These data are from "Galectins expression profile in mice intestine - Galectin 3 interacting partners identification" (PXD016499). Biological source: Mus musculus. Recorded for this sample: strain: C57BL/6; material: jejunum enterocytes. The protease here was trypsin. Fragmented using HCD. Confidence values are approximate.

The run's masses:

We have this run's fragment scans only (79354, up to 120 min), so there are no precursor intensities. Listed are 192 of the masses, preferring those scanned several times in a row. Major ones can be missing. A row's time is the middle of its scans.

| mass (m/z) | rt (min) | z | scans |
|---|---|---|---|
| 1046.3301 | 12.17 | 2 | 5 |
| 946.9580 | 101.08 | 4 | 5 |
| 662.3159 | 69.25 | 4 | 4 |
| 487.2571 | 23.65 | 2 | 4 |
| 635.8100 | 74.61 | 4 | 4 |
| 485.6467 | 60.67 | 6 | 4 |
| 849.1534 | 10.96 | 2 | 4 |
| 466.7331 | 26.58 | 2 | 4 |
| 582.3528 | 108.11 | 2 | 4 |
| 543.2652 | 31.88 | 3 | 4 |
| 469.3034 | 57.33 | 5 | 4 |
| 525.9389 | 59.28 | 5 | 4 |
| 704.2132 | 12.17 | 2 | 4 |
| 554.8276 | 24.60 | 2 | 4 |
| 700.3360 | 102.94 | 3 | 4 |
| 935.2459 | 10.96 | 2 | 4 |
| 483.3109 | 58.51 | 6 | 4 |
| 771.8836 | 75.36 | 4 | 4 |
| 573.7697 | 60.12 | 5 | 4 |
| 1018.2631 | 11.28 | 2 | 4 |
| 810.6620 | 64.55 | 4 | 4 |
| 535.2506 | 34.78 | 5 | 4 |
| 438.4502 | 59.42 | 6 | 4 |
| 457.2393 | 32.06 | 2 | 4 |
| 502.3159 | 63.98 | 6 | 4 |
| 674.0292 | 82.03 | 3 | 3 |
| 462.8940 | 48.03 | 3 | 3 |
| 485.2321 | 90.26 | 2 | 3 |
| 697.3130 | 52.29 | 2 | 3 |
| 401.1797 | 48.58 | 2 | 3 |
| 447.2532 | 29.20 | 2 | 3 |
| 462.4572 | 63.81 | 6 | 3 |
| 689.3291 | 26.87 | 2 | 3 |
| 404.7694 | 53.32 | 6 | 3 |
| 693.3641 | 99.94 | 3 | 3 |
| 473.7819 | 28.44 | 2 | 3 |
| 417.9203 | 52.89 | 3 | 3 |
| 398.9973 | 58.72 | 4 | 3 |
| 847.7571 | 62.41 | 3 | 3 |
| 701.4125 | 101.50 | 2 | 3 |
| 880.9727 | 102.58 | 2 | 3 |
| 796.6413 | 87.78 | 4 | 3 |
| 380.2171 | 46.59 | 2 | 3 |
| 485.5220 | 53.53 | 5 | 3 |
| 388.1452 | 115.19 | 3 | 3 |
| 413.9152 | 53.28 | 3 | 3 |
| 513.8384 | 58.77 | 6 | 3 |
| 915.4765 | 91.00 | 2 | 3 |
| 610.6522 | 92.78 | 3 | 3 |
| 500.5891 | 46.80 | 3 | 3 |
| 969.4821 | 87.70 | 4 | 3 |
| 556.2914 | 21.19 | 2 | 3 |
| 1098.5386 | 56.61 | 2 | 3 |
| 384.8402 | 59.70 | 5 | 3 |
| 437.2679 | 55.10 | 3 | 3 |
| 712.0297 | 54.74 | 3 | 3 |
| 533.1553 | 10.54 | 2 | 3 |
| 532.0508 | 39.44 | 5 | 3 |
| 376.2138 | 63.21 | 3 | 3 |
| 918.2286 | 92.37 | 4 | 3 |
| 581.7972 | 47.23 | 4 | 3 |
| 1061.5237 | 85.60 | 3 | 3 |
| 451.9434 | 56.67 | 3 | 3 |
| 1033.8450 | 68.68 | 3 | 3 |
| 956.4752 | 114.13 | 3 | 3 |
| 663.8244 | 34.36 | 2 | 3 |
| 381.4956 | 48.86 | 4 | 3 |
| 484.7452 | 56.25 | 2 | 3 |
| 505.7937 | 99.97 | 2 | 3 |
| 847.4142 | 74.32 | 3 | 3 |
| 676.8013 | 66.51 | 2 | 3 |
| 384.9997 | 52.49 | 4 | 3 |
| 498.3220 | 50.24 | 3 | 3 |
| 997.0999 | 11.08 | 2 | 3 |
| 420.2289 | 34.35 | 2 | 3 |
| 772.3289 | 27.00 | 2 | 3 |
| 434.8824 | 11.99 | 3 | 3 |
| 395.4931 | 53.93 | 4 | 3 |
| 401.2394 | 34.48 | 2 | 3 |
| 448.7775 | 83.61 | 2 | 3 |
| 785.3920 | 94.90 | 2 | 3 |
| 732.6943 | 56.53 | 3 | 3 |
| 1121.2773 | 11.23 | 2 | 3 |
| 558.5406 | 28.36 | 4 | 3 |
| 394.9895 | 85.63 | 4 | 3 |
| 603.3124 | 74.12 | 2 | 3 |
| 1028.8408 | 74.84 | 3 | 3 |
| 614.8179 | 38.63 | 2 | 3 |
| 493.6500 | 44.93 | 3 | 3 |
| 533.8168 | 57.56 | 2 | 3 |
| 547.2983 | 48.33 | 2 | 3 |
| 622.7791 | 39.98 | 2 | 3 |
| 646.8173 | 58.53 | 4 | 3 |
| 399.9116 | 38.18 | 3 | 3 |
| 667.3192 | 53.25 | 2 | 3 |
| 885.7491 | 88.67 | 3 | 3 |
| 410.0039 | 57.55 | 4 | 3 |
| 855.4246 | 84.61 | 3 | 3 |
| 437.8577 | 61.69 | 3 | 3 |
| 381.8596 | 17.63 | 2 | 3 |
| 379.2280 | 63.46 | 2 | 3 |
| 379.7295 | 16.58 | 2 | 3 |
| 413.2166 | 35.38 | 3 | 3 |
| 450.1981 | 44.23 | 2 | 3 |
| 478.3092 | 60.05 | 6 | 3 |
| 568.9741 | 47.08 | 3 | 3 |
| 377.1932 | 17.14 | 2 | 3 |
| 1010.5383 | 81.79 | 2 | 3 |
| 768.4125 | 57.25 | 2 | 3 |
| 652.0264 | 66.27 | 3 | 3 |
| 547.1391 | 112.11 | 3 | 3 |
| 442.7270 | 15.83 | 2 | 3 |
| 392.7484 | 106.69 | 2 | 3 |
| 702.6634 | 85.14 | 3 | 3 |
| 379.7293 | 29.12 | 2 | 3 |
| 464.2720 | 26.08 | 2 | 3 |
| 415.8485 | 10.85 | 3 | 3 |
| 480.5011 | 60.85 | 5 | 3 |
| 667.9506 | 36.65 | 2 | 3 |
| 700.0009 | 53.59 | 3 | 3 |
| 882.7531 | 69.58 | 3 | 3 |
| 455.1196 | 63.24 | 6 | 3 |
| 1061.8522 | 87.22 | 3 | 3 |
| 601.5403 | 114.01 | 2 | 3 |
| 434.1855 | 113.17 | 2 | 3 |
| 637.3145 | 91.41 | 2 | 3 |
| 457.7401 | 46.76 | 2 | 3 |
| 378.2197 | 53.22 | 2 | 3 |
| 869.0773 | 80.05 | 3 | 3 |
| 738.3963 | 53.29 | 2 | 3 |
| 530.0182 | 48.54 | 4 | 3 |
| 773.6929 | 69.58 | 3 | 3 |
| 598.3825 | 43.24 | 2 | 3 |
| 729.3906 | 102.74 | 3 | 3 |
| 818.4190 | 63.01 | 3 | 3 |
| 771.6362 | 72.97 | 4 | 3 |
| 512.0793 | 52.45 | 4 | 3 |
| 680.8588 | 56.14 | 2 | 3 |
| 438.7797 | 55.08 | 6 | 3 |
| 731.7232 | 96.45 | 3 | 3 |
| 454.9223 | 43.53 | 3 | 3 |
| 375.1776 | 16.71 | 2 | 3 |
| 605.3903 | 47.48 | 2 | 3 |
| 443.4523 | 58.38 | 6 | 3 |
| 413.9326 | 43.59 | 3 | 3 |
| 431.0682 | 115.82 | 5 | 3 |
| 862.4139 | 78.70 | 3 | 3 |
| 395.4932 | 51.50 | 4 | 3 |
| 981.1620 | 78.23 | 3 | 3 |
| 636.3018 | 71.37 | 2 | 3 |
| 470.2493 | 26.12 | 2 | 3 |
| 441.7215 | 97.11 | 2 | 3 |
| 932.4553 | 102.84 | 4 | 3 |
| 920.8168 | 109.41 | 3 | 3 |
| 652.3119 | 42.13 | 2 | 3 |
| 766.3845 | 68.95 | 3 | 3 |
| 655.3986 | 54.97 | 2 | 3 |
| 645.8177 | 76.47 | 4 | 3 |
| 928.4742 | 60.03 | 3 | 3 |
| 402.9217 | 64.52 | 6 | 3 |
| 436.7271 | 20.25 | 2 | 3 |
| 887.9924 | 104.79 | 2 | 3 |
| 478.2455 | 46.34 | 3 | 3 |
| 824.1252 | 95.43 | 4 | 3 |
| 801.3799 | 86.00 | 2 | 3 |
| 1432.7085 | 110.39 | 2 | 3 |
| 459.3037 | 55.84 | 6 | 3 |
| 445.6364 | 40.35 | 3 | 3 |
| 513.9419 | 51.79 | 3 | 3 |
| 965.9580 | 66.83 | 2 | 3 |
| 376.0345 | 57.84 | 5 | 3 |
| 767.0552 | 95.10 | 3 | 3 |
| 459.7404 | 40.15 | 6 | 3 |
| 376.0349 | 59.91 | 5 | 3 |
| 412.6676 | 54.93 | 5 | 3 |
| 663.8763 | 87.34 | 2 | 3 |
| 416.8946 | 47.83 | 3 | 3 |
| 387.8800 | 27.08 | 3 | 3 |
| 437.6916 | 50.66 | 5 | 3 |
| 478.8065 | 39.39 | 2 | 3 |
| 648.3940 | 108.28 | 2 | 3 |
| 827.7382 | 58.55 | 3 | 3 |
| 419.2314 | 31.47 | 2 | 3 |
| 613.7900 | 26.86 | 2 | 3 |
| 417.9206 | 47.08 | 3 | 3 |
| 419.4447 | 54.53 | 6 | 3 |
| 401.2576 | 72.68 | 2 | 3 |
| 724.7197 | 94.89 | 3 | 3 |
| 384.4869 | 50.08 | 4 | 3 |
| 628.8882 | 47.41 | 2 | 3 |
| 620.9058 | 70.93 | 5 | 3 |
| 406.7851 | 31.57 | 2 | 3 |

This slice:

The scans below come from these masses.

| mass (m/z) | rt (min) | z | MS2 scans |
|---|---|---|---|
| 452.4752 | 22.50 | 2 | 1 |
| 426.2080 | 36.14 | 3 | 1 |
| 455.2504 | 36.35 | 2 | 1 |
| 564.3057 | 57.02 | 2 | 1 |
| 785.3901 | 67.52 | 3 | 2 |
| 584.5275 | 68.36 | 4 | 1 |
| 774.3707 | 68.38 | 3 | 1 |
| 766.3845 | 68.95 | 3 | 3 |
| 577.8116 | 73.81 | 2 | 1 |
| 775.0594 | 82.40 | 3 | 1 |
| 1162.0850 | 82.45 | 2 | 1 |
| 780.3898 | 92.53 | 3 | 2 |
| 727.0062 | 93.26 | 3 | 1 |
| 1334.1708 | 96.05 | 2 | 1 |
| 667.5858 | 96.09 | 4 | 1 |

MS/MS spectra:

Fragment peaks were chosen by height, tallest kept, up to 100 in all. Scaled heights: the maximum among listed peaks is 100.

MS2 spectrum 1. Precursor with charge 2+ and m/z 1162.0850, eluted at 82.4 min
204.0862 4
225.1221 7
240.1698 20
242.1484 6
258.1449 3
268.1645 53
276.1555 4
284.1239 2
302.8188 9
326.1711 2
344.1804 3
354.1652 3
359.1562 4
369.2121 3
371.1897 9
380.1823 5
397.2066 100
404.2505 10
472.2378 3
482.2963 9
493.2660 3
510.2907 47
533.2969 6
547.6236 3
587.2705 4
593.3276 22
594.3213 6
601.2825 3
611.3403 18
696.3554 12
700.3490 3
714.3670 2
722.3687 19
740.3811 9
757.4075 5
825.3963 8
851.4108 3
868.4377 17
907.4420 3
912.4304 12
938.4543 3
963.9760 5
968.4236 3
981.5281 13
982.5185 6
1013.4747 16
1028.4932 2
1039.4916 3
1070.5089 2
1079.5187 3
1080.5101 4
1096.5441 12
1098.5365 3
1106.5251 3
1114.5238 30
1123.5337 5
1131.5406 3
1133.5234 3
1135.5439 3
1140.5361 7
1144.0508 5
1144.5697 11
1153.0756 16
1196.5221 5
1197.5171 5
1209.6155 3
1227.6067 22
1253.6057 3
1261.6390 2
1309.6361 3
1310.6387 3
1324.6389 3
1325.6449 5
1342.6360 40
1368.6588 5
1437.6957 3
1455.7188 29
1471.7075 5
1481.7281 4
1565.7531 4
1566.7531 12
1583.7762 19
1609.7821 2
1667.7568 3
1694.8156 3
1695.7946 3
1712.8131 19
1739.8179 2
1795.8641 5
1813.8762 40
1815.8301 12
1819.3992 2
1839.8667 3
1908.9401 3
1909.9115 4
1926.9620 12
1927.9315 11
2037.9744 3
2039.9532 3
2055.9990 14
Top hit: [+26.0157]-IQEITEQLDITTSEYEKEK
P(correct): 55%
What each peak is:
| m/z | ion |
|---|---|
| 240.1698 | a2 |
| 242.1484 | QL internal |
| 258.1449 | y2-H2O |
| 268.1645 | b2 |
| 276.1555 | y2 |
| 326.1711 | EIT-H2O internal |
| 344.1804 | EIT internal |
| 359.1562 | TEQ internal |
| 369.2121 | a3 |
| 371.1897 | QEI internal |
| 380.1823 | b3-NH3 |
| 397.2066 | b3 |
| 404.2505 | y3 |
| 472.2378 | QEIT internal |
| 482.2963 | a4 |
| 493.2660 | b4-NH3 |
| 510.2907 | b4 |
| 533.2969 | y4 |
| 593.3276 | b5-H2O |
| 611.3403 | b5 |
| 696.3554 | y5 |
| 722.3687 | b6-H2O |
| 740.3811 | b6 |
| 825.3963 | y6 |
| 851.4108 | b7-NH3 |
| 868.4377 | b7 |
| 907.4420 | y15^2 |
| 912.4304 | y7 |
| 963.9760 | y16^2 |
| 981.5281 | b8 |
| 1013.4747 | y8 |
| 1028.4932 | y17^2 |
| 1079.5187 | b9-NH3 |
| 1080.5101 | b18-NH3^2 |
| 1096.5441 | b9 |
| 1114.5238 | y9 |
| 1153.0756 | precursor-H2O^2 |
| 1227.6067 | y10 |
| 1324.6389 | y11-H2O |
| 1342.6360 | y11 |
| 1437.6957 | y12-H2O |
| 1455.7188 | y12 |
| 1481.7281 | b13-NH3 |
| 1565.7531 | y13-H2O |
| 1566.7531 | y13-NH3 |
| 1583.7762 | y13 |
| 1609.7821 | b14-H2O |
| 1694.8156 | y14-H2O |
| 1695.7946 | y14-NH3 |
| 1712.8131 | y14 |
| 1795.8641 | y15-H2O |
| 1813.8762 | y15 |
| 1908.9401 | y16-H2O |
| 1909.9115 | y16-NH3 |
| 1926.9620 | y16 |
| 2037.9744 | y17-H2O |
| 2055.9990 | y17 |

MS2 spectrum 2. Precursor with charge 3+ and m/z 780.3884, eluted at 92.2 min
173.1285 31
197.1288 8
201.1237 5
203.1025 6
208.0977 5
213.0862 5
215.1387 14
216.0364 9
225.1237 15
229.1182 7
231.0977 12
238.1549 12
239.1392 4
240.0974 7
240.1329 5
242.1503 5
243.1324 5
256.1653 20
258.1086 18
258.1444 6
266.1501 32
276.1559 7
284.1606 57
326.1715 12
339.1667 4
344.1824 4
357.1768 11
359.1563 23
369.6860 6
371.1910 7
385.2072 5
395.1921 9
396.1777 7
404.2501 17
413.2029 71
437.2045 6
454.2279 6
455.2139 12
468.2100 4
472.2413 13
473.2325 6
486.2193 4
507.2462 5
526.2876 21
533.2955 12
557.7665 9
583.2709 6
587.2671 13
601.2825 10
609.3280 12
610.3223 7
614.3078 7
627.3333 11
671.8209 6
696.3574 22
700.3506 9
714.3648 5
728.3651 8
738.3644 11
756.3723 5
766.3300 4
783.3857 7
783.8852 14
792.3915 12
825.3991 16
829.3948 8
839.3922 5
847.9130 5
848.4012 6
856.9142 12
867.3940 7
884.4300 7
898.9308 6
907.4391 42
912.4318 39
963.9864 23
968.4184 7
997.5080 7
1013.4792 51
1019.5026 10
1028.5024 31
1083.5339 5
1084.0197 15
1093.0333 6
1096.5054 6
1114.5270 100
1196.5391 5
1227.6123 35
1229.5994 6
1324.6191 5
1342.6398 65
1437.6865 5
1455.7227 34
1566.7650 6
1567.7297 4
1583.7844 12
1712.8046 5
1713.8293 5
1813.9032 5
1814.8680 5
Top hit: [+42.0106]-IQEITEQLDITTSEYEKEK
P(correct): 70%
What each peak is:
| m/z | ion |
|---|---|
| 197.1288 | IT-H2O internal |
| 201.1237 | LD-CO internal |
| 203.1025 | TT internal |
| 213.0862 | TE-H2O internal |
| 215.1387 | IT internal |
| 225.1237 | EI-H2O internal |
| 229.1182 | LD internal |
| 231.0977 | TE internal |
| 240.0974 | QE-H2O internal |
| 242.1503 | QL internal |
| 243.1324 | EI internal |
| 256.1653 | a2 |
| 258.1086 | QE internal |
| 258.1444 | y2-H2O |
| 266.1501 | b2-H2O |
| 276.1559 | y2 |
| 284.1606 | b2 |
| 326.1715 | EIT-H2O internal |
| 344.1824 | EIT internal |
| 357.1768 | QLD internal |
| 359.1563 | TEQ internal |
| 371.1910 | QEI internal |
| 385.2072 | a3 |
| 395.1921 | b3-H2O |
| 396.1777 | b3-NH3 |
| 404.2501 | y3 |
| 413.2029 | b3 |
| 472.2413 | QEIT internal |
| 486.2193 | EQLD internal |
| 507.2462 | y8^2 |
| 526.2876 | b4 |
| 533.2955 | y4 |
| 557.7665 | y9^2 |
| 609.3280 | b5-H2O |
| 614.3078 | y10^2 |
| 627.3333 | b5 |
| 671.8209 | y11^2 |
| 696.3574 | y5 |
| 728.3651 | y12^2 |
| 738.3644 | b6-H2O |
| 756.3723 | b6 |
| 783.3857 | y13-H2O^2 |
| 783.8852 | y13-NH3^2 |
| 792.3915 | y13^2 |
| 825.3991 | y6 |
| 847.9130 | y14-H2O^2 |
| 848.4012 | y14-NH3^2 |
| 856.9142 | y14^2 |
| 884.4300 | b7 |
| 898.9308 | y15-NH3^2 |
| 907.4391 | y15^2 |
| 912.4318 | y7 |
| 963.9864 | y16^2 |
| 1013.4792 | y8 |
| 1019.5026 | y17-H2O^2 |
| 1028.5024 | y17^2 |
| 1083.5339 | y18-H2O^2 |
| 1084.0197 | y18-NH3^2 |
| 1114.5270 | y9 |
| 1227.6123 | y10 |
| 1324.6191 | y11-H2O |
| 1342.6398 | y11 |
| 1455.7227 | y12 |
| 1566.7650 | y13-NH3 |
| 1583.7844 | y13 |

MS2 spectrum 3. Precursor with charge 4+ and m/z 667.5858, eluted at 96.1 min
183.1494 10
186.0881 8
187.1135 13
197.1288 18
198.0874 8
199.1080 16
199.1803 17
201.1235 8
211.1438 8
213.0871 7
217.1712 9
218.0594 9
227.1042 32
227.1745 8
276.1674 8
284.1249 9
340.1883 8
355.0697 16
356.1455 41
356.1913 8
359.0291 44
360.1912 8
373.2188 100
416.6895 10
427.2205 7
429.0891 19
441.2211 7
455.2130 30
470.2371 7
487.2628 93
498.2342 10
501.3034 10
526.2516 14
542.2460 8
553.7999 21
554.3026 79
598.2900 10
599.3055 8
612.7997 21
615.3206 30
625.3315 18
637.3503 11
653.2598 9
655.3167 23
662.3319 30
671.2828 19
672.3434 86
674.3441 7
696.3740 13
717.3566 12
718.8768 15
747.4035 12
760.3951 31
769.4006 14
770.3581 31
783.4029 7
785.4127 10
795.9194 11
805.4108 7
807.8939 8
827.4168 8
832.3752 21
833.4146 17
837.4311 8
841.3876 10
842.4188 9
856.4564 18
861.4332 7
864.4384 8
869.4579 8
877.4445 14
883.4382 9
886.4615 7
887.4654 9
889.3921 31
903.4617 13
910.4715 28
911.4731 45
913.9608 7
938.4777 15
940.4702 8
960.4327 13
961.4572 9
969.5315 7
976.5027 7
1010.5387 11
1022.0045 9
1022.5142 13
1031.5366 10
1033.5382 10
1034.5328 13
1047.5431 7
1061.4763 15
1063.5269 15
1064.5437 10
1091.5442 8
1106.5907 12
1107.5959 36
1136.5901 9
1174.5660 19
Top hit: VAPEEVSEVIFGHVLTAGC[+57.0215]GQNPTR
P(correct): 99%
What each peak is:
| m/z | ion |
|---|---|
| 187.1135 | y3^2 |
| 276.1674 | y2 |
| 356.1455 | PEE internal |
| 356.1913 | y3-NH3 |
| 373.2188 | y3 |
| 416.6895 | y7^2 |
| 455.2130 | PEEV internal |
| 470.2371 | y4-NH3 |
| 487.2628 | y4 |
| 526.2516 | b5 |
| 542.2460 | PEEVS internal |
| 598.2900 | y5-NH3 |
| 615.3206 | y5 |
| 655.3167 | y6-NH3 |
| 672.3434 | y6 |
| 807.8939 | y15^2 |
| 832.3752 | y7 |
| 841.3876 | b8 |
| 864.4384 | y16^2 |
| 889.3921 | y8 |
| 913.9608 | y17^2 |
| 940.4702 | b9 |
| 960.4327 | y9 |
| 1022.0045 | y19^2 |
| 1022.5142 | y19^2 isotope |
| 1061.4763 | y10 |
| 1174.5660 | y11 |

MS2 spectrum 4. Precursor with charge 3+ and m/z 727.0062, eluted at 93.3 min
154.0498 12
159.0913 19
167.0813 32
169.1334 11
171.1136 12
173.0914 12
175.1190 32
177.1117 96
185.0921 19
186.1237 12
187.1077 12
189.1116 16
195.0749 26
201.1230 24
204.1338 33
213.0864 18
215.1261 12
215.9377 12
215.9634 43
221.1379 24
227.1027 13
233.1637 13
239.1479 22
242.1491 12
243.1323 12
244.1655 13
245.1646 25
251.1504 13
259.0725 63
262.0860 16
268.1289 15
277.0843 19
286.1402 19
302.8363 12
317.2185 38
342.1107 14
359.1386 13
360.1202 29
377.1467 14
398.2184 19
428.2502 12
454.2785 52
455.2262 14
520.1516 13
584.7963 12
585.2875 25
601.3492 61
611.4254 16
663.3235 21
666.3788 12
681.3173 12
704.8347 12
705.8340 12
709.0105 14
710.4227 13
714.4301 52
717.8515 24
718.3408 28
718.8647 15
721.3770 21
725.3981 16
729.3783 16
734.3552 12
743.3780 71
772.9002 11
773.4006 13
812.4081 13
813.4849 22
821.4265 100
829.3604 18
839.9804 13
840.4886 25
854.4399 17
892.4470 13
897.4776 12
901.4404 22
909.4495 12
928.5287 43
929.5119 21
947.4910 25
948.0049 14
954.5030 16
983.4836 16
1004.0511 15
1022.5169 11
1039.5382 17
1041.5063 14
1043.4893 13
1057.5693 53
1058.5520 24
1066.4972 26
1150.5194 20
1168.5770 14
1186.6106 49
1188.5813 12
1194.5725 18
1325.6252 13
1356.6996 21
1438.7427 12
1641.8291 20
Top hit: [+42.0106]-SM[+15.9949]TC[+57.0215]PSTGLEEDVLFHIGK
P(correct): 90%
What each peak is:
| m/z | ion |
|---|---|
| 186.1237 | y2-H2O |
| 187.1077 | y2-NH3 |
| 204.1338 | y2 |
| 213.0864 | b2-CH4SO |
| 259.0725 | b2-H2O |
| 268.1289 | PST-H2O internal |
| 277.0843 | b2 |
| 286.1402 | PST internal |
| 317.2185 | y3 |
| 359.1386 | TC[+57.0215]P internal |
| 360.1202 | b3-H2O |
| 398.2184 | LFH internal |
| 454.2785 | y4 |
| 520.1516 | b4-H2O |
| 584.7963 | y10-H2O^2 |
| 585.2875 | y10-NH3^2 |
| 601.3492 | y5 |
| 714.4301 | y6 |
| 729.3783 | y13^2 |
| 772.9002 | y14^2 |
| 773.4006 | y14^2 isotope |
| 812.4081 | y15-H2O^2 |
| 813.4849 | y7 |
| 821.4265 | y15^2 |
| 892.4470 | y16-H2O^2 |
| 901.4404 | y16^2 |
| 928.5287 | y8 |
| 1039.5382 | y9-H2O |
| 1057.5693 | y9 |
| 1186.6106 | y10 |
| 1356.6996 | y12 |
| 1641.8291 | y15 |

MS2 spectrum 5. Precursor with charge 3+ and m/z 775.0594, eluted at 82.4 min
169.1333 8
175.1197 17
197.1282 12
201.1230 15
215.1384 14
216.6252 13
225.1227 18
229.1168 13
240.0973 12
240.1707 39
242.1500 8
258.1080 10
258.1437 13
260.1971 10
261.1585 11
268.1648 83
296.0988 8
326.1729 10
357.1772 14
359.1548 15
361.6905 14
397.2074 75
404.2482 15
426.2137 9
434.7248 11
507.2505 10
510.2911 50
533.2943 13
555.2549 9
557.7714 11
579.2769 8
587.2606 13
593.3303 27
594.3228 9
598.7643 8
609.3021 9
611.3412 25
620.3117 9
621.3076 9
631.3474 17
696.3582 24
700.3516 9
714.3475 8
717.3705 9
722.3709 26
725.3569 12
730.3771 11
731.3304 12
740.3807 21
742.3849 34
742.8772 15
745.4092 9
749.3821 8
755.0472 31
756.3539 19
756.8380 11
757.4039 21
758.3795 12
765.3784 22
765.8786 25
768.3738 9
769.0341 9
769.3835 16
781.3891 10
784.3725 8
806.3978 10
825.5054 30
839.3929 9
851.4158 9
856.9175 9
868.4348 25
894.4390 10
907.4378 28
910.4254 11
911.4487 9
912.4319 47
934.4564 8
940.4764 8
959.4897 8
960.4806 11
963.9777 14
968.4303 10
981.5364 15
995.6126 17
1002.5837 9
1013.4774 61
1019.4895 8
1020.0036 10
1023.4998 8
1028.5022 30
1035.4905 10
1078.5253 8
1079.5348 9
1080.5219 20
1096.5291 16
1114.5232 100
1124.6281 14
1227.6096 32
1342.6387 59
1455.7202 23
Top hit: [+26.0157]-IQEITEQLDITTSEYEKEK
P(correct): 90%
What each peak is:
| m/z | ion |
|---|---|
| 197.1282 | IT-H2O internal |
| 201.1230 | LD-CO internal |
| 215.1384 | IT internal |
| 229.1168 | LD internal |
| 240.0973 | QE-H2O internal |
| 240.1707 | a2 |
| 242.1500 | QL internal |
| 258.1080 | QE internal |
| 258.1437 | y2-H2O |
| 268.1648 | b2 |
| 357.1772 | QLD internal |
| 359.1548 | TEQ internal |
| 397.2074 | b3 |
| 404.2482 | y3 |
| 507.2505 | y8^2 |
| 510.2911 | b4 |
| 533.2943 | y4 |
| 557.7714 | y9^2 |
| 593.3303 | b5-H2O |
| 611.3412 | b5 |
| 696.3582 | y5 |
| 722.3709 | b6-H2O |
| 740.3807 | b6 |
| 769.3835 | precursor-NH3^3 |
| 851.4158 | b7-NH3 |
| 856.9175 | y14^2 |
| 868.4348 | b7 |
| 907.4378 | y15^2 |
| 912.4319 | y7 |
| 963.9777 | y16^2 |
| 981.5364 | b8 |
| 1013.4774 | y8 |
| 1019.4895 | y17-H2O^2 |
| 1028.5022 | y17^2 |
| 1079.5348 | b9-NH3 |
| 1080.5219 | b18-NH3^2 |
| 1096.5291 | y9-H2O |
| 1114.5232 | y9 |
| 1227.6096 | y10 |
| 1342.6387 | y11 |
| 1455.7202 | y12 |

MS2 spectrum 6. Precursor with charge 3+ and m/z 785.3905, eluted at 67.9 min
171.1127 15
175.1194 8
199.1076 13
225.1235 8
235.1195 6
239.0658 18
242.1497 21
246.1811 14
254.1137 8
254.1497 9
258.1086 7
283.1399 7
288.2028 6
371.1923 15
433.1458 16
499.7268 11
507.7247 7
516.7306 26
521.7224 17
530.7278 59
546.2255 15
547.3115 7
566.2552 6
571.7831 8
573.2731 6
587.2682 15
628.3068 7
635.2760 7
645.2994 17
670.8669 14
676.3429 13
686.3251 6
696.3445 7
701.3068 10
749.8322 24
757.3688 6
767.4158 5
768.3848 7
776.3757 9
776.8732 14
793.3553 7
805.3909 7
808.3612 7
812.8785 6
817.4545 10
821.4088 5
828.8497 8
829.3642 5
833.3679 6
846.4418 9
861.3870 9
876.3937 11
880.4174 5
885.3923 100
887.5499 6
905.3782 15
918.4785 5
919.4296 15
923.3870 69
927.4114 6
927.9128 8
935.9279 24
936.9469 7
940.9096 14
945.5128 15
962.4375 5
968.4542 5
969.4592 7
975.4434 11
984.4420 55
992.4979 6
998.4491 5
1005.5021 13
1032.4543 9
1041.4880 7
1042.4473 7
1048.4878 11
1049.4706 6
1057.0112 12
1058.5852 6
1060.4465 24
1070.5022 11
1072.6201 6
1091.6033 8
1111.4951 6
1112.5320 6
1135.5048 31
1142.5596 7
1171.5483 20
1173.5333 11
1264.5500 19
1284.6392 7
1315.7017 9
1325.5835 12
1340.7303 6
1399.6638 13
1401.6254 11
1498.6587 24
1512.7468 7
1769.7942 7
Top hit: IQEITEQLDITTSEYE[+57.0215]KEK
P(correct): 10%
Alternative assignments: IQEITEQLDITTSE[+57.0215]YEKEK, 10%; IQEITEQLDITTSEYEKE[+57.0215]K, 10%; IQEITEQLDITTSEYEK[+57.0215]EK, 5%
Localization is not certain.
What each peak is, assuming the first:
| m/z | ion |
|---|---|
| 225.1235 | b2-NH3 |
| 242.1497 | b2 |
| 371.1923 | b3 |
| 696.3445 | b6-H2O |
| 969.4592 | y7 |
| 992.4979 | y16^2 |
| 1048.4878 | y17-NH3^2 |
| 1057.0112 | y17^2 |
| 1070.5022 | y8 |
| 1112.5320 | y18-NH3^2 |
| 1171.5483 | y9 |
| 1284.6392 | y10 |
| 1399.6638 | y11 |
| 1512.7468 | y12 |

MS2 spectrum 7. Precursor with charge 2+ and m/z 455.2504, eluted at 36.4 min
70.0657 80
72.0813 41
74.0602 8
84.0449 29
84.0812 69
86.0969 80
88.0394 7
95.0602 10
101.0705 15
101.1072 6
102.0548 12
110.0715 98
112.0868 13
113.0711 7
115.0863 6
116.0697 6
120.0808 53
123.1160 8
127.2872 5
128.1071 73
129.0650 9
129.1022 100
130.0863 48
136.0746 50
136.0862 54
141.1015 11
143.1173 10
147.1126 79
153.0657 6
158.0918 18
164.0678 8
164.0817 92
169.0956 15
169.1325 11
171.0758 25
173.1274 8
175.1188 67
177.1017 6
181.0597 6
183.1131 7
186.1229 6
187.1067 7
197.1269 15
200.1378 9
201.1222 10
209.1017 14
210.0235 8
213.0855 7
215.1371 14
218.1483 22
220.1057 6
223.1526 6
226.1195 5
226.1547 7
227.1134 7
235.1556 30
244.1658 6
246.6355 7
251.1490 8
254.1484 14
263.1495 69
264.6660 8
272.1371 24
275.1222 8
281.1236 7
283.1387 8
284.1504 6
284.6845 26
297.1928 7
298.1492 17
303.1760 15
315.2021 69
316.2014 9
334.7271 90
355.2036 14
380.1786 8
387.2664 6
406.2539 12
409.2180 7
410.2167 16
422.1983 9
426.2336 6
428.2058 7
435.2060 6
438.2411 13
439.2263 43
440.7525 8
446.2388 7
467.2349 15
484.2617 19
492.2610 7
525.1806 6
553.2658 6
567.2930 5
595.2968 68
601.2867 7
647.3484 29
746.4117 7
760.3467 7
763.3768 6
Top hit: [+26.0157]-HVFGQPAK
P(correct): 85%
What each peak is:
| m/z | ion |
|---|---|
| 70.0657 | imm(P) |
| 72.0813 | imm(V) |
| 84.0449 | imm(Q-NH3) |
| 84.0812 | imm(K-NH3) |
| 101.0705 | imm(Q) |
| 101.1072 | imm(K) |
| 110.0715 | imm(H) |
| 120.0808 | imm(F) |
| 129.1022 | y1-H2O |
| 130.0863 | y1-NH3 |
| 136.0862 | a1 |
| 141.1015 | PA-CO internal |
| 147.1126 | y1 |
| 164.0817 | b1 |
| 169.0956 | PA internal |
| 200.1378 | y2-H2O |
| 201.1222 | y2-NH3 |
| 218.1483 | y2 |
| 226.1195 | QP internal |
| 235.1556 | a2 |
| 263.1495 | b2 |
| 283.1387 | GQP internal |
| 297.1928 | y3-H2O |
| 298.1492 | b5^2 |
| 315.2021 | y3 |
| 410.2167 | b3 |
| 426.2336 | y4-NH3 |
| 446.2388 | precursor-H2O^2 |
| 467.2349 | b4 |
| 595.2968 | b5 |
| 647.3484 | y6 |
| 746.4117 | y7 |
| 763.3768 | b7 |

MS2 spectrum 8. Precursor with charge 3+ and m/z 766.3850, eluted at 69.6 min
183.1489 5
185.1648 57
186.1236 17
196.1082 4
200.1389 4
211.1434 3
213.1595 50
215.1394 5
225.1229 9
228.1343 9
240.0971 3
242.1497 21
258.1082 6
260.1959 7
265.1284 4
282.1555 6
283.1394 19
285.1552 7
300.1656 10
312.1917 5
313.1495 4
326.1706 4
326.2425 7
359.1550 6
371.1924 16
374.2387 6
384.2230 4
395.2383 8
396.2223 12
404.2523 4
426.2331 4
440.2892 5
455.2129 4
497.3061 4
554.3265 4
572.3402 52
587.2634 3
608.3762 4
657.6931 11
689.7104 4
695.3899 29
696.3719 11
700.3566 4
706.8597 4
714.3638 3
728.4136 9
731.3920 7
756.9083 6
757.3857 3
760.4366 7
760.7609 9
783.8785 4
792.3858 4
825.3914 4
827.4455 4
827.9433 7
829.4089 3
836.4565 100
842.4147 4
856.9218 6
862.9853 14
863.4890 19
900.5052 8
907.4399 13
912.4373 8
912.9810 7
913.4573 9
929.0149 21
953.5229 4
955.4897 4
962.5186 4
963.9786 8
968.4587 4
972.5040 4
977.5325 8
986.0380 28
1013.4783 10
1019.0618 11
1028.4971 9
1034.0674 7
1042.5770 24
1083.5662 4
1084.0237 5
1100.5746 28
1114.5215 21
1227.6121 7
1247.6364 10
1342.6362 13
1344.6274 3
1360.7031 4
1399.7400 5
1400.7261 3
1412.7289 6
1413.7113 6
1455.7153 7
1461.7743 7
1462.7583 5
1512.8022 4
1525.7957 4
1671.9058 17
Against scan 5, the neutral mass is about 26.02 Da lighter. Shared peaks include scan 5's y9, y10, y11, y12, y14^2, y15^2, y16^2 and y17^2. Moved by the same mass: scan 5's b3 to 371.1924, b6 to 714.3638, b7 to 842.4147.
Top hit: IQEITEQLDITTSEYEKEK
P(correct): 99%
What each peak is:
| m/z | ion |
|---|---|
| 225.1229 | b2-NH3 |
| 242.1497 | b2 |
| 371.1924 | b3 |
| 404.2523 | y3 |
| 714.3638 | b6 |
| 783.8785 | y13-NH3^2 |
| 792.3858 | y13^2 |
| 825.3914 | y6 |
| 842.4147 | b7 |
| 856.9218 | y14^2 |
| 907.4399 | y15^2 |
| 912.4373 | y7 |
| 963.9786 | y16^2 |
| 1013.4783 | y8 |
| 1028.4971 | y17^2 |
| 1084.0237 | y18-NH3^2 |
| 1114.5215 | y9 |
| 1227.6121 | y10 |
| 1342.6362 | y11 |
| 1455.7153 | y12 |
Looks chimeric with: LVINGKPITIFQERDPTNIK, 3+, precursor 766.11. Ions: b2 213.1595, y2 260.1959, b3 326.2425, y3 374.2387, b4 440.2892, b5 497.3061, y5 572.3402, y8 972.5040, y9 1100.5746, y10 1247.6364, y12 1461.7743, y14 1671.9058

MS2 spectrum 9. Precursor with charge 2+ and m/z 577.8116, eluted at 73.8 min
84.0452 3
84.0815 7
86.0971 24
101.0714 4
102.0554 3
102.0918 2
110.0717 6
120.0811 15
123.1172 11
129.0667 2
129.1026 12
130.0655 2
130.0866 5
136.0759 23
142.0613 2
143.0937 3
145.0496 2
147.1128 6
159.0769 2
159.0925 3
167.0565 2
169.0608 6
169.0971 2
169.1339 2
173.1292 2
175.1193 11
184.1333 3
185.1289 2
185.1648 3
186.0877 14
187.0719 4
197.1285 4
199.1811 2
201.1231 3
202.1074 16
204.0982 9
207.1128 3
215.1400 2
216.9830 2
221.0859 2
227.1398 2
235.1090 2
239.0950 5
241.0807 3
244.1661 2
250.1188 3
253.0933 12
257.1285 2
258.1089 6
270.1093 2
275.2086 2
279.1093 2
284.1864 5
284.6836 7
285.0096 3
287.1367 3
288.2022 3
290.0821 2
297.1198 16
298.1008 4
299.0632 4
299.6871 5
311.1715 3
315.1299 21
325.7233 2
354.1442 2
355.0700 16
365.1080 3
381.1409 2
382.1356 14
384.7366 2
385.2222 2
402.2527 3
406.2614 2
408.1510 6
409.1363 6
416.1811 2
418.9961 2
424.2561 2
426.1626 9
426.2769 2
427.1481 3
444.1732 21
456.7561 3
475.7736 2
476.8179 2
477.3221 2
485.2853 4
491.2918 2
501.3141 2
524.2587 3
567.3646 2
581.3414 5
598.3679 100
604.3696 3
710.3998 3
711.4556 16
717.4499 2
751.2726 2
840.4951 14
Top hit: [+27.9949]-TGQEIPVNLR
P(correct): 80%
What each peak is:
| m/z | ion |
|---|---|
| 84.0452 | imm(E-H2O) |
| 86.0971 | imm(L/I) |
| 101.0714 | imm(Q) |
| 102.0554 | a1 |
| 159.0769 | a2 |
| 169.0608 | b2-H2O |
| 169.1339 | PV-CO internal |
| 175.1193 | y1 |
| 186.0877 | GQ internal |
| 187.0719 | b2 |
| 197.1285 | PV internal |
| 258.1089 | QE internal |
| 287.1367 | a3 |
| 288.2022 | y2 |
| 297.1198 | b3-H2O |
| 298.1008 | b3-NH3 |
| 299.6871 | y5^2 |
| 311.1715 | PVN internal |
| 315.1299 | b3 |
| 385.2222 | y3-NH3 |
| 416.1811 | a4 |
| 424.2561 | IPVN internal |
| 426.1626 | b4-H2O |
| 427.1481 | b4-NH3 |
| 444.1732 | b4 |
| 475.7736 | y8-H2O^2 |
| 501.3141 | y4 |
| 581.3414 | y5-NH3 |
| 598.3679 | y5 |
| 711.4556 | y6 |
| 840.4951 | y7 |

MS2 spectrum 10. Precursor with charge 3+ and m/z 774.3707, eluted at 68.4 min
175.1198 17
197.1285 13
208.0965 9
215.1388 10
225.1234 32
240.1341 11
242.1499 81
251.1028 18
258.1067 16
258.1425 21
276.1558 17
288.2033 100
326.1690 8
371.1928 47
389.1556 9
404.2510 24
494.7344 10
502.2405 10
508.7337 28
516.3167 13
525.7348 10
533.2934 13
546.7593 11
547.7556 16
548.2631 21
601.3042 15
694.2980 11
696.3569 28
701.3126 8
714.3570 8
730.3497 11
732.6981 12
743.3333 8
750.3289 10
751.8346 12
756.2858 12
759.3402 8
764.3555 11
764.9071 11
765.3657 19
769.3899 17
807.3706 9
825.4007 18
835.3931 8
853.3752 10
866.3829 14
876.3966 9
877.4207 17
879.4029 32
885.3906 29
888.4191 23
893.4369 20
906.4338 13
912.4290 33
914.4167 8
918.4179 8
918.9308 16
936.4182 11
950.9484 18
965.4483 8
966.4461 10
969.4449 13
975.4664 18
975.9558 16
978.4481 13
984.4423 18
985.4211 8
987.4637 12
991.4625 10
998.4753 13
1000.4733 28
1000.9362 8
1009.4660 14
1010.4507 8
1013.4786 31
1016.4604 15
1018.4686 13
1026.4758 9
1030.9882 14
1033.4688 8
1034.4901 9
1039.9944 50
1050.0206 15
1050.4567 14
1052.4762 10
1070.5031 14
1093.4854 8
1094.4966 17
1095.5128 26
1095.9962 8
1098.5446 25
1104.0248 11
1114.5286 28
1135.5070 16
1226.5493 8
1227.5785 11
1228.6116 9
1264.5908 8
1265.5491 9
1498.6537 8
Against scan 8, this peptide measures about 23.96 Da heavier. Shared peaks include scan 8's b2, b3, y3, y6, y7, y8 and y9. Moved by the same mass, divided by the ion's charge: scan 8's b7 to 866.3829, y16^2 to 975.9558.
Top hit: IQEITEQLDITTSEYEKEK, carrying an aluminium ion in place of three protons (+23.958 Da) at an undetermined site
P(correct): 90%
What each peak is:
| m/z | ion |
|---|---|
| 225.1234 | b2-NH3 |
| 242.1499 | b2 |
| 258.1425 | y2-H2O |
| 276.1558 | y2 |
| 371.1928 | b3 |
| 404.2510 | y3 |
| 533.2934 | y4 |
| 696.3569 | y5 |
| 825.4007 | y6 |
| 866.3829 | b7 |
| 912.4290 | y7 |
| 975.9558 | y16^2 |
| 1013.4786 | y8 |
| 1094.4966 | b9 |
| 1095.5128 | y18-H2O^2 |
| 1095.9962 | y18-NH3^2 |
| 1114.5286 | y9 |

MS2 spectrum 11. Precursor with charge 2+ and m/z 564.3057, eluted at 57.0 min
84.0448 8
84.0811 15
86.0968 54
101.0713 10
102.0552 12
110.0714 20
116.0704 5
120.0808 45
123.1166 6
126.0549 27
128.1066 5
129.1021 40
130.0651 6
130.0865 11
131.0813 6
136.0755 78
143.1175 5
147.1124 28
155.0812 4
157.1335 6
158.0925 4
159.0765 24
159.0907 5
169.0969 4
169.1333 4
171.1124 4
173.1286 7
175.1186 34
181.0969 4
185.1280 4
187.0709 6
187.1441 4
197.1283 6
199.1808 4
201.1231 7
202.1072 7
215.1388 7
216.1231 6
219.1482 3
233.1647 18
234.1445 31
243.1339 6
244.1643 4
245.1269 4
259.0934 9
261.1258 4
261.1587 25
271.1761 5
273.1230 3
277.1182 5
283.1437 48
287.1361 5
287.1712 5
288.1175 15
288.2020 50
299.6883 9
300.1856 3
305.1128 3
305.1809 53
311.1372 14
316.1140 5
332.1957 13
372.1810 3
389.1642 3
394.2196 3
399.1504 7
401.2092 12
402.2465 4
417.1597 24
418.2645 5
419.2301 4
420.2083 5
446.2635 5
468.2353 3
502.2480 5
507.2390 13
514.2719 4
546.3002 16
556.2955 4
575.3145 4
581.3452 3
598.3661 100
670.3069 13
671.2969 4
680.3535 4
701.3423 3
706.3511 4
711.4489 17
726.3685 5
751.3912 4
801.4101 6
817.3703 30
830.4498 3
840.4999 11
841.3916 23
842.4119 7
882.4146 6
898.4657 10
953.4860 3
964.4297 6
Top hit: TGQ[+0.9840]EIPVNLR
P(correct): 99%
What each peak is:
| m/z | ion |
|---|---|
| 84.0448 | imm(E-H2O) |
| 86.0968 | imm(L/I) |
| 102.0552 | imm(E) |
| 131.0813 | a2 |
| 158.0925 | y1-NH3 |
| 159.0765 | b2 |
| 175.1186 | y1 |
| 271.1761 | y2-NH3 |
| 288.1175 | b3 |
| 288.2020 | y2 |
| 299.6883 | y5^2 |
| 316.1140 | GQ[+0.9840]E internal |
| 389.1642 | a4 |
| 399.1504 | b4-H2O |
| 402.2465 | y3 |
| 417.1597 | b4 |
| 581.3452 | y5-NH3 |
| 598.3661 | y5 |
| 711.4489 | y6 |
| 726.3685 | b7 |
| 840.4999 | y7 |
| 953.4860 | b9 |

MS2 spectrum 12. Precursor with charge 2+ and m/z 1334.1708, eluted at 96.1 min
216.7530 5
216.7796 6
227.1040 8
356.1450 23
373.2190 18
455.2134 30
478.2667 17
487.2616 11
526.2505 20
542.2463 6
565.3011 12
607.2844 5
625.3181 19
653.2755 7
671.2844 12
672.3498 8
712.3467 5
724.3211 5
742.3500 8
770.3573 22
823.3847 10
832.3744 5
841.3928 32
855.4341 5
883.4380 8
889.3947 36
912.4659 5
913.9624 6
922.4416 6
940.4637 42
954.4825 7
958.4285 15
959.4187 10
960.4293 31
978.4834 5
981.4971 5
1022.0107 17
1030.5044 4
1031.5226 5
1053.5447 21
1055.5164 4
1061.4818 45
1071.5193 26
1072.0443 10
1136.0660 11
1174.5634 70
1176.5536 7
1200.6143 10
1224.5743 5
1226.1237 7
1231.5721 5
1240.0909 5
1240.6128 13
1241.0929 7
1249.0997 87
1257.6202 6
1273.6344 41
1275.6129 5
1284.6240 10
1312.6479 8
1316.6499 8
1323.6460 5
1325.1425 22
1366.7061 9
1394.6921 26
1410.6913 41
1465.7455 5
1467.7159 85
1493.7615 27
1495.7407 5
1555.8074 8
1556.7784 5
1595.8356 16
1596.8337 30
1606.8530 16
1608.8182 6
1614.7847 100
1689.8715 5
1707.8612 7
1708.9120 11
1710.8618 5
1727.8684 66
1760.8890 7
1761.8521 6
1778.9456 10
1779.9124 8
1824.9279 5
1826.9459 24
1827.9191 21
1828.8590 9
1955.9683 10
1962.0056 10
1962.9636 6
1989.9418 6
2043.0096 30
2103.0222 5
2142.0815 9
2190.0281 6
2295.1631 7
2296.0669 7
The same neutral mass as scan 3, in a different charge state and at about the same time. Recurring here: scan 3's y6, y7, y8, y9, y10, y11, y17^2 and y19^2.
Top hit: VAPEEVSEVIFGHVLTAGC[+57.0215]GQNPTR
P(correct): 90%
What each peak is:
| m/z | ion |
|---|---|
| 227.1040 | PE internal |
| 356.1450 | PEE internal |
| 373.2190 | y3 |
| 455.2134 | PEEV internal |
| 487.2616 | y4 |
| 526.2505 | b5 |
| 542.2463 | PEEVS internal |
| 625.3181 | b6 |
| 671.2844 | PEEVSE internal |
| 672.3498 | y6 |
| 712.3467 | b7 |
| 823.3847 | b8-H2O |
| 832.3744 | y7 |
| 841.3928 | b8 |
| 855.4341 | y16-H2O^2 |
| 889.3947 | y8 |
| 912.4659 | a9 |
| 913.9624 | y17^2 |
| 922.4416 | b9-H2O |
| 940.4637 | b9 |
| 960.4293 | y9 |
| 978.4834 | y18^2 |
| 1022.0107 | y19^2 |
| 1053.5447 | b10 |
| 1061.4818 | y10 |
| 1136.0660 | y21^2 |
| 1174.5634 | y11 |
| 1200.6143 | b11 |
| 1240.0909 | y23-H2O^2 |
| 1240.6128 | y23-NH3^2 |
| 1249.0997 | y23^2 |
| 1257.6202 | b12 |
| 1273.6344 | y12 |
| 1275.6129 | y24-H2O^2 |
| 1284.6240 | y24^2 |
| 1325.1425 | precursor-H2O^2 |
| 1366.7061 | a13 |
| 1394.6921 | b13 |
| 1410.6913 | y13 |
| 1467.7159 | y14 |
| 1493.7615 | b14 |
| 1606.8530 | b15 |
| 1614.7847 | y15 |
| 1689.8715 | b16-H2O |
| 1710.8618 | y16-NH3 |
| 1727.8684 | y16 |
| 1778.9456 | b17 |
| 1826.9459 | y17 |
| 1955.9683 | y18 |
| 2043.0096 | y19 |
| 2142.0815 | y20 |

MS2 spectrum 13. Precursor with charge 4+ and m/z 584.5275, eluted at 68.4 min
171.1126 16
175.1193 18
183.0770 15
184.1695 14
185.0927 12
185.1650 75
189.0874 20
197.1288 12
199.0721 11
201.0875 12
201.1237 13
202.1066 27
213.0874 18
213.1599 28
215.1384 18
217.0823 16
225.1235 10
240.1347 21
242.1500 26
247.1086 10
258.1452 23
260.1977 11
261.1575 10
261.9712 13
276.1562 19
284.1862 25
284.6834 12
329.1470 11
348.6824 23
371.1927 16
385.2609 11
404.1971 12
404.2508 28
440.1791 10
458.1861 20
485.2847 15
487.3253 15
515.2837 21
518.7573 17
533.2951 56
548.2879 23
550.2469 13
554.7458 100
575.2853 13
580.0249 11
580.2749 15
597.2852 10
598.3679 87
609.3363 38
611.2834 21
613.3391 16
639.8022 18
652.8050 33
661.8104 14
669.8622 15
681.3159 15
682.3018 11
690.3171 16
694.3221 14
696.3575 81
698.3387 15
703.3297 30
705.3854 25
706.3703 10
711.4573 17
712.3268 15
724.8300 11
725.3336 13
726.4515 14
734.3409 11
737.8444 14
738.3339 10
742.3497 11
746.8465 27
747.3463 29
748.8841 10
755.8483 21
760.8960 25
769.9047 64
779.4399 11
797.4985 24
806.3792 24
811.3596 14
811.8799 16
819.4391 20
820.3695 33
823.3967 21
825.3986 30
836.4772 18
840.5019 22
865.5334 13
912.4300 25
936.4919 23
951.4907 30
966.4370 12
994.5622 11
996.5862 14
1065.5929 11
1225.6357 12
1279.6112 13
Compared with scan 8, this peptide measures about 37.95 Da heavier. The peaks in common include that scan's b2, b3, y3, y6 and y7. Moved by the same mass, divided by the ion's charge: scan 8's y13^2 to 811.3596.
Top hit: IQEITEQLDITTSEYEKEK + a calcium ion in place of two protons (+37.947 Da) (site open)
P(correct): 90%
What each peak is:
| m/z | ion |
|---|---|
| 225.1235 | b2-NH3 |
| 242.1500 | b2 |
| 258.1452 | y2-H2O |
| 276.1562 | y2 |
| 348.6824 | y5^2 |
| 371.1927 | b3 |
| 404.1971 | y6-H2O^2 |
| 404.2508 | y3 |
| 515.2837 | y4-H2O |
| 533.2951 | y4 |
| 580.0249 | precursor-H2O^4 |
| 580.2749 | precursor-NH3^4 |
| 696.3575 | y5 |
| 738.3339 | y12-H2O^2 |
| 747.3463 | y12^2 |
| 811.3596 | y13^2 |
| 825.3986 | y6 |
| 912.4300 | y7 |

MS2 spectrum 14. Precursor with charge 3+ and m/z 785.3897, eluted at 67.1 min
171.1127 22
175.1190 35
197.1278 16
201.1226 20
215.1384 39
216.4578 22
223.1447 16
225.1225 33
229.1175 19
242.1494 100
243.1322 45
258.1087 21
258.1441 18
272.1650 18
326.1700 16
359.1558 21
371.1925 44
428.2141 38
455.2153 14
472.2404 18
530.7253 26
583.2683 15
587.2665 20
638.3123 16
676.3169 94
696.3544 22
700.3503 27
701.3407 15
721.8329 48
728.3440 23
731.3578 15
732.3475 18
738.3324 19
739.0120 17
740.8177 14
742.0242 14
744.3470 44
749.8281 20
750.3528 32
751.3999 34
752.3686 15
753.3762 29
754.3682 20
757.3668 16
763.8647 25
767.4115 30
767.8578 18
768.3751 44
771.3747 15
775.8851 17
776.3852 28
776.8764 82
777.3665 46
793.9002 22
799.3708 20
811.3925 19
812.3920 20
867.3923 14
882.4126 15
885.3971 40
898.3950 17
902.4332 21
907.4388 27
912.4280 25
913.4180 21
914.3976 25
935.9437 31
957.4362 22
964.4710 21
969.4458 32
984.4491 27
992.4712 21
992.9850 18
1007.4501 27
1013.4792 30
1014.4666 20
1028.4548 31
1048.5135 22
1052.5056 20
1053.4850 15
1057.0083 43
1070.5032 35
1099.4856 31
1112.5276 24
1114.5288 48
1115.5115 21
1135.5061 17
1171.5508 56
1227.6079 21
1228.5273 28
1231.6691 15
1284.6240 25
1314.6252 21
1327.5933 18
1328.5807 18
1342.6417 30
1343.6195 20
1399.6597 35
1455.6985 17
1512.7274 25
Top hit: IQEITEQLDITTSEYE[+57.0215]KEK
P(correct): 30%
Alternative assignments: IQEITEQLDITTSEYEK[+57.0215]EK, 15%; IQEITE[+57.0215]QLDITTSEYEKEK, 15%; IQE[+57.0215]ITEQLDITTSEYEKEK, 5%
Localization is not certain.
What each peak is, assuming the first:
| m/z | ion |
|---|---|
| 225.1225 | b2-NH3 |
| 242.1494 | b2 |
| 258.1441 | y2-H2O |
| 359.1558 | TEQ internal |
| 371.1925 | b3 |
| 472.2404 | QEIT internal |
| 696.3544 | b6-H2O |
| 753.3762 | y5 |
| 812.3920 | y13-NH3^2 |
| 882.4126 | y6 |
| 935.9437 | y15^2 |
| 969.4458 | y7 |
| 1048.5135 | y17-NH3^2 |
| 1052.5056 | b9-H2O |
| 1053.4850 | y8-NH3 |
| 1057.0083 | y17^2 |
| 1070.5032 | y8 |
| 1112.5276 | y18-NH3^2 |
| 1171.5508 | y9 |
| 1284.6240 | y10 |
| 1399.6597 | y11 |
| 1455.6985 | b13-NH3 |
| 1512.7274 | y12 |

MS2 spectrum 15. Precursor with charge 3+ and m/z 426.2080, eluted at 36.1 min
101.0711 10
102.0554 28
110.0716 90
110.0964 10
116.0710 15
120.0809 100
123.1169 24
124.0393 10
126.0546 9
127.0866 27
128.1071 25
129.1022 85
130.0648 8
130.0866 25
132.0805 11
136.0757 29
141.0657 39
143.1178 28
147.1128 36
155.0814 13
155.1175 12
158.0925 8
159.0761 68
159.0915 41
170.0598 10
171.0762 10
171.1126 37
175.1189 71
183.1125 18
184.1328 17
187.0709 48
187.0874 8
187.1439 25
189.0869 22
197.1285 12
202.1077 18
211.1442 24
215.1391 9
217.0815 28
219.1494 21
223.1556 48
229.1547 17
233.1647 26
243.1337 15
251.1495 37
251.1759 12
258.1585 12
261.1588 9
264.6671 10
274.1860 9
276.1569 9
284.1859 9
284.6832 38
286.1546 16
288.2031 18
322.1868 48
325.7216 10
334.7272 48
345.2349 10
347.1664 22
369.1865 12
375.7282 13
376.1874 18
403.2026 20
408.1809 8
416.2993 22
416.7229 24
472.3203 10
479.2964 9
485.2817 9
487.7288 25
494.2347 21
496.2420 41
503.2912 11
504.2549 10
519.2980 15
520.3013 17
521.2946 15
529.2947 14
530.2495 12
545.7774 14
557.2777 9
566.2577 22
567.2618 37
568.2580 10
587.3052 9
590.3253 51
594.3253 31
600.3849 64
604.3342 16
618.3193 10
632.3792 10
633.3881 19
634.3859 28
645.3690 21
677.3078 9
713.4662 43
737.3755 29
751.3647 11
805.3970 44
Top hit: GEVWC[+57.0215]NDIRK
P(correct): 99%
What each peak is:
| m/z | ion |
|---|---|
| 102.0554 | imm(E) |
| 129.1022 | y1-H2O |
| 130.0866 | y1-NH3 |
| 147.1128 | y1 |
| 159.0761 | a2 |
| 159.0915 | imm(W) |
| 187.0709 | b2 |
| 403.2026 | y6^2 |
| 416.2993 | y3 |
| 487.7288 | y7-NH3^2 |
| 496.2420 | y7^2 |
| 545.7774 | y8^2 |
| 645.3690 | y5 |
| 805.3970 | y6 |

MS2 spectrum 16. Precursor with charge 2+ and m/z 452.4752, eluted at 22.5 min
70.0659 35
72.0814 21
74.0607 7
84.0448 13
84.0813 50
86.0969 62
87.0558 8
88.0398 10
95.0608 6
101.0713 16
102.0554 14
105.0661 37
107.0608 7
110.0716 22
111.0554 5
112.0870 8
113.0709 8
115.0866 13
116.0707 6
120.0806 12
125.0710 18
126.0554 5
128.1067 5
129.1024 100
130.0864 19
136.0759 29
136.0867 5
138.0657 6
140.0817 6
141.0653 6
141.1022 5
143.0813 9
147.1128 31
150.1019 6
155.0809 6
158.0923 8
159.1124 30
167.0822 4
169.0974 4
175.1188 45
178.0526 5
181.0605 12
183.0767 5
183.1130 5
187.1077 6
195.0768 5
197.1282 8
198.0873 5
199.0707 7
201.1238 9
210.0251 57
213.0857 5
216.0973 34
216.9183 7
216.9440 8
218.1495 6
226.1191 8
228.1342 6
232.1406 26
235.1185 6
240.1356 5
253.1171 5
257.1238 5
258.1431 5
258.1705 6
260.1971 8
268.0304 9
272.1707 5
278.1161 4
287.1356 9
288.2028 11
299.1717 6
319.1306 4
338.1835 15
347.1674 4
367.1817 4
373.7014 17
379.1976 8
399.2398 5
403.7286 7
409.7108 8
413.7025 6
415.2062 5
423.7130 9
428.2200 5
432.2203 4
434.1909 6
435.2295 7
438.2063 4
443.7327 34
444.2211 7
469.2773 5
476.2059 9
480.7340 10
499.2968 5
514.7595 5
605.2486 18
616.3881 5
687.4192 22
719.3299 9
Top hit: unknown

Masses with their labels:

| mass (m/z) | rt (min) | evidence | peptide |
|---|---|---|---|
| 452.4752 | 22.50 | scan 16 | unknown |
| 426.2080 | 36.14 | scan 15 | GEVWC[+57.0215]NDIRK |
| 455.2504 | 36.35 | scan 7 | [+26.0157]-HVFGQPAK |
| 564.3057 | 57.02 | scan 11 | TGQ[+0.9840]EIPVNLR |
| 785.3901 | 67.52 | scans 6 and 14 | IQEITEQLDITTSEYE[+57.0215]KEK (only a guess) |
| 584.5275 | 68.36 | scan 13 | IQEITEQLDITTSEYEKEK plus a calcium ion in place of two protons (+37.947 Da), site not determined |
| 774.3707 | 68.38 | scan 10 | IQEITEQLDITTSEYEKEK with an aluminium ion in place of three protons (+23.958 Da) (unlocalised) |
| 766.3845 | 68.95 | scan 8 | IQEITEQLDITTSEYEKEK |
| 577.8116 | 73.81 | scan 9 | [+27.9949]-TGQEIPVNLR (uncertain) |
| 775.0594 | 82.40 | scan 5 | [+26.0157]-IQEITEQLDITTSEYEKEK |
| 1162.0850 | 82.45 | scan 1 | [+26.0157]-IQEITEQLDITTSEYEKEK (uncertain) |
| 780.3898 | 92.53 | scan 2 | [+42.0106]-IQEITEQLDITTSEYEKEK (uncertain) |
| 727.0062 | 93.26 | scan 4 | [+42.0106]-SM[+15.9949]TC[+57.0215]PSTGLEEDVLFHIGK |
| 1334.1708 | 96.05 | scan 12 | VAPEEVSEVIFGHVLTAGC[+57.0215]GQNPTR |
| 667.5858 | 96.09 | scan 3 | VAPEEVSEVIFGHVLTAGC[+57.0215]GQNPTR |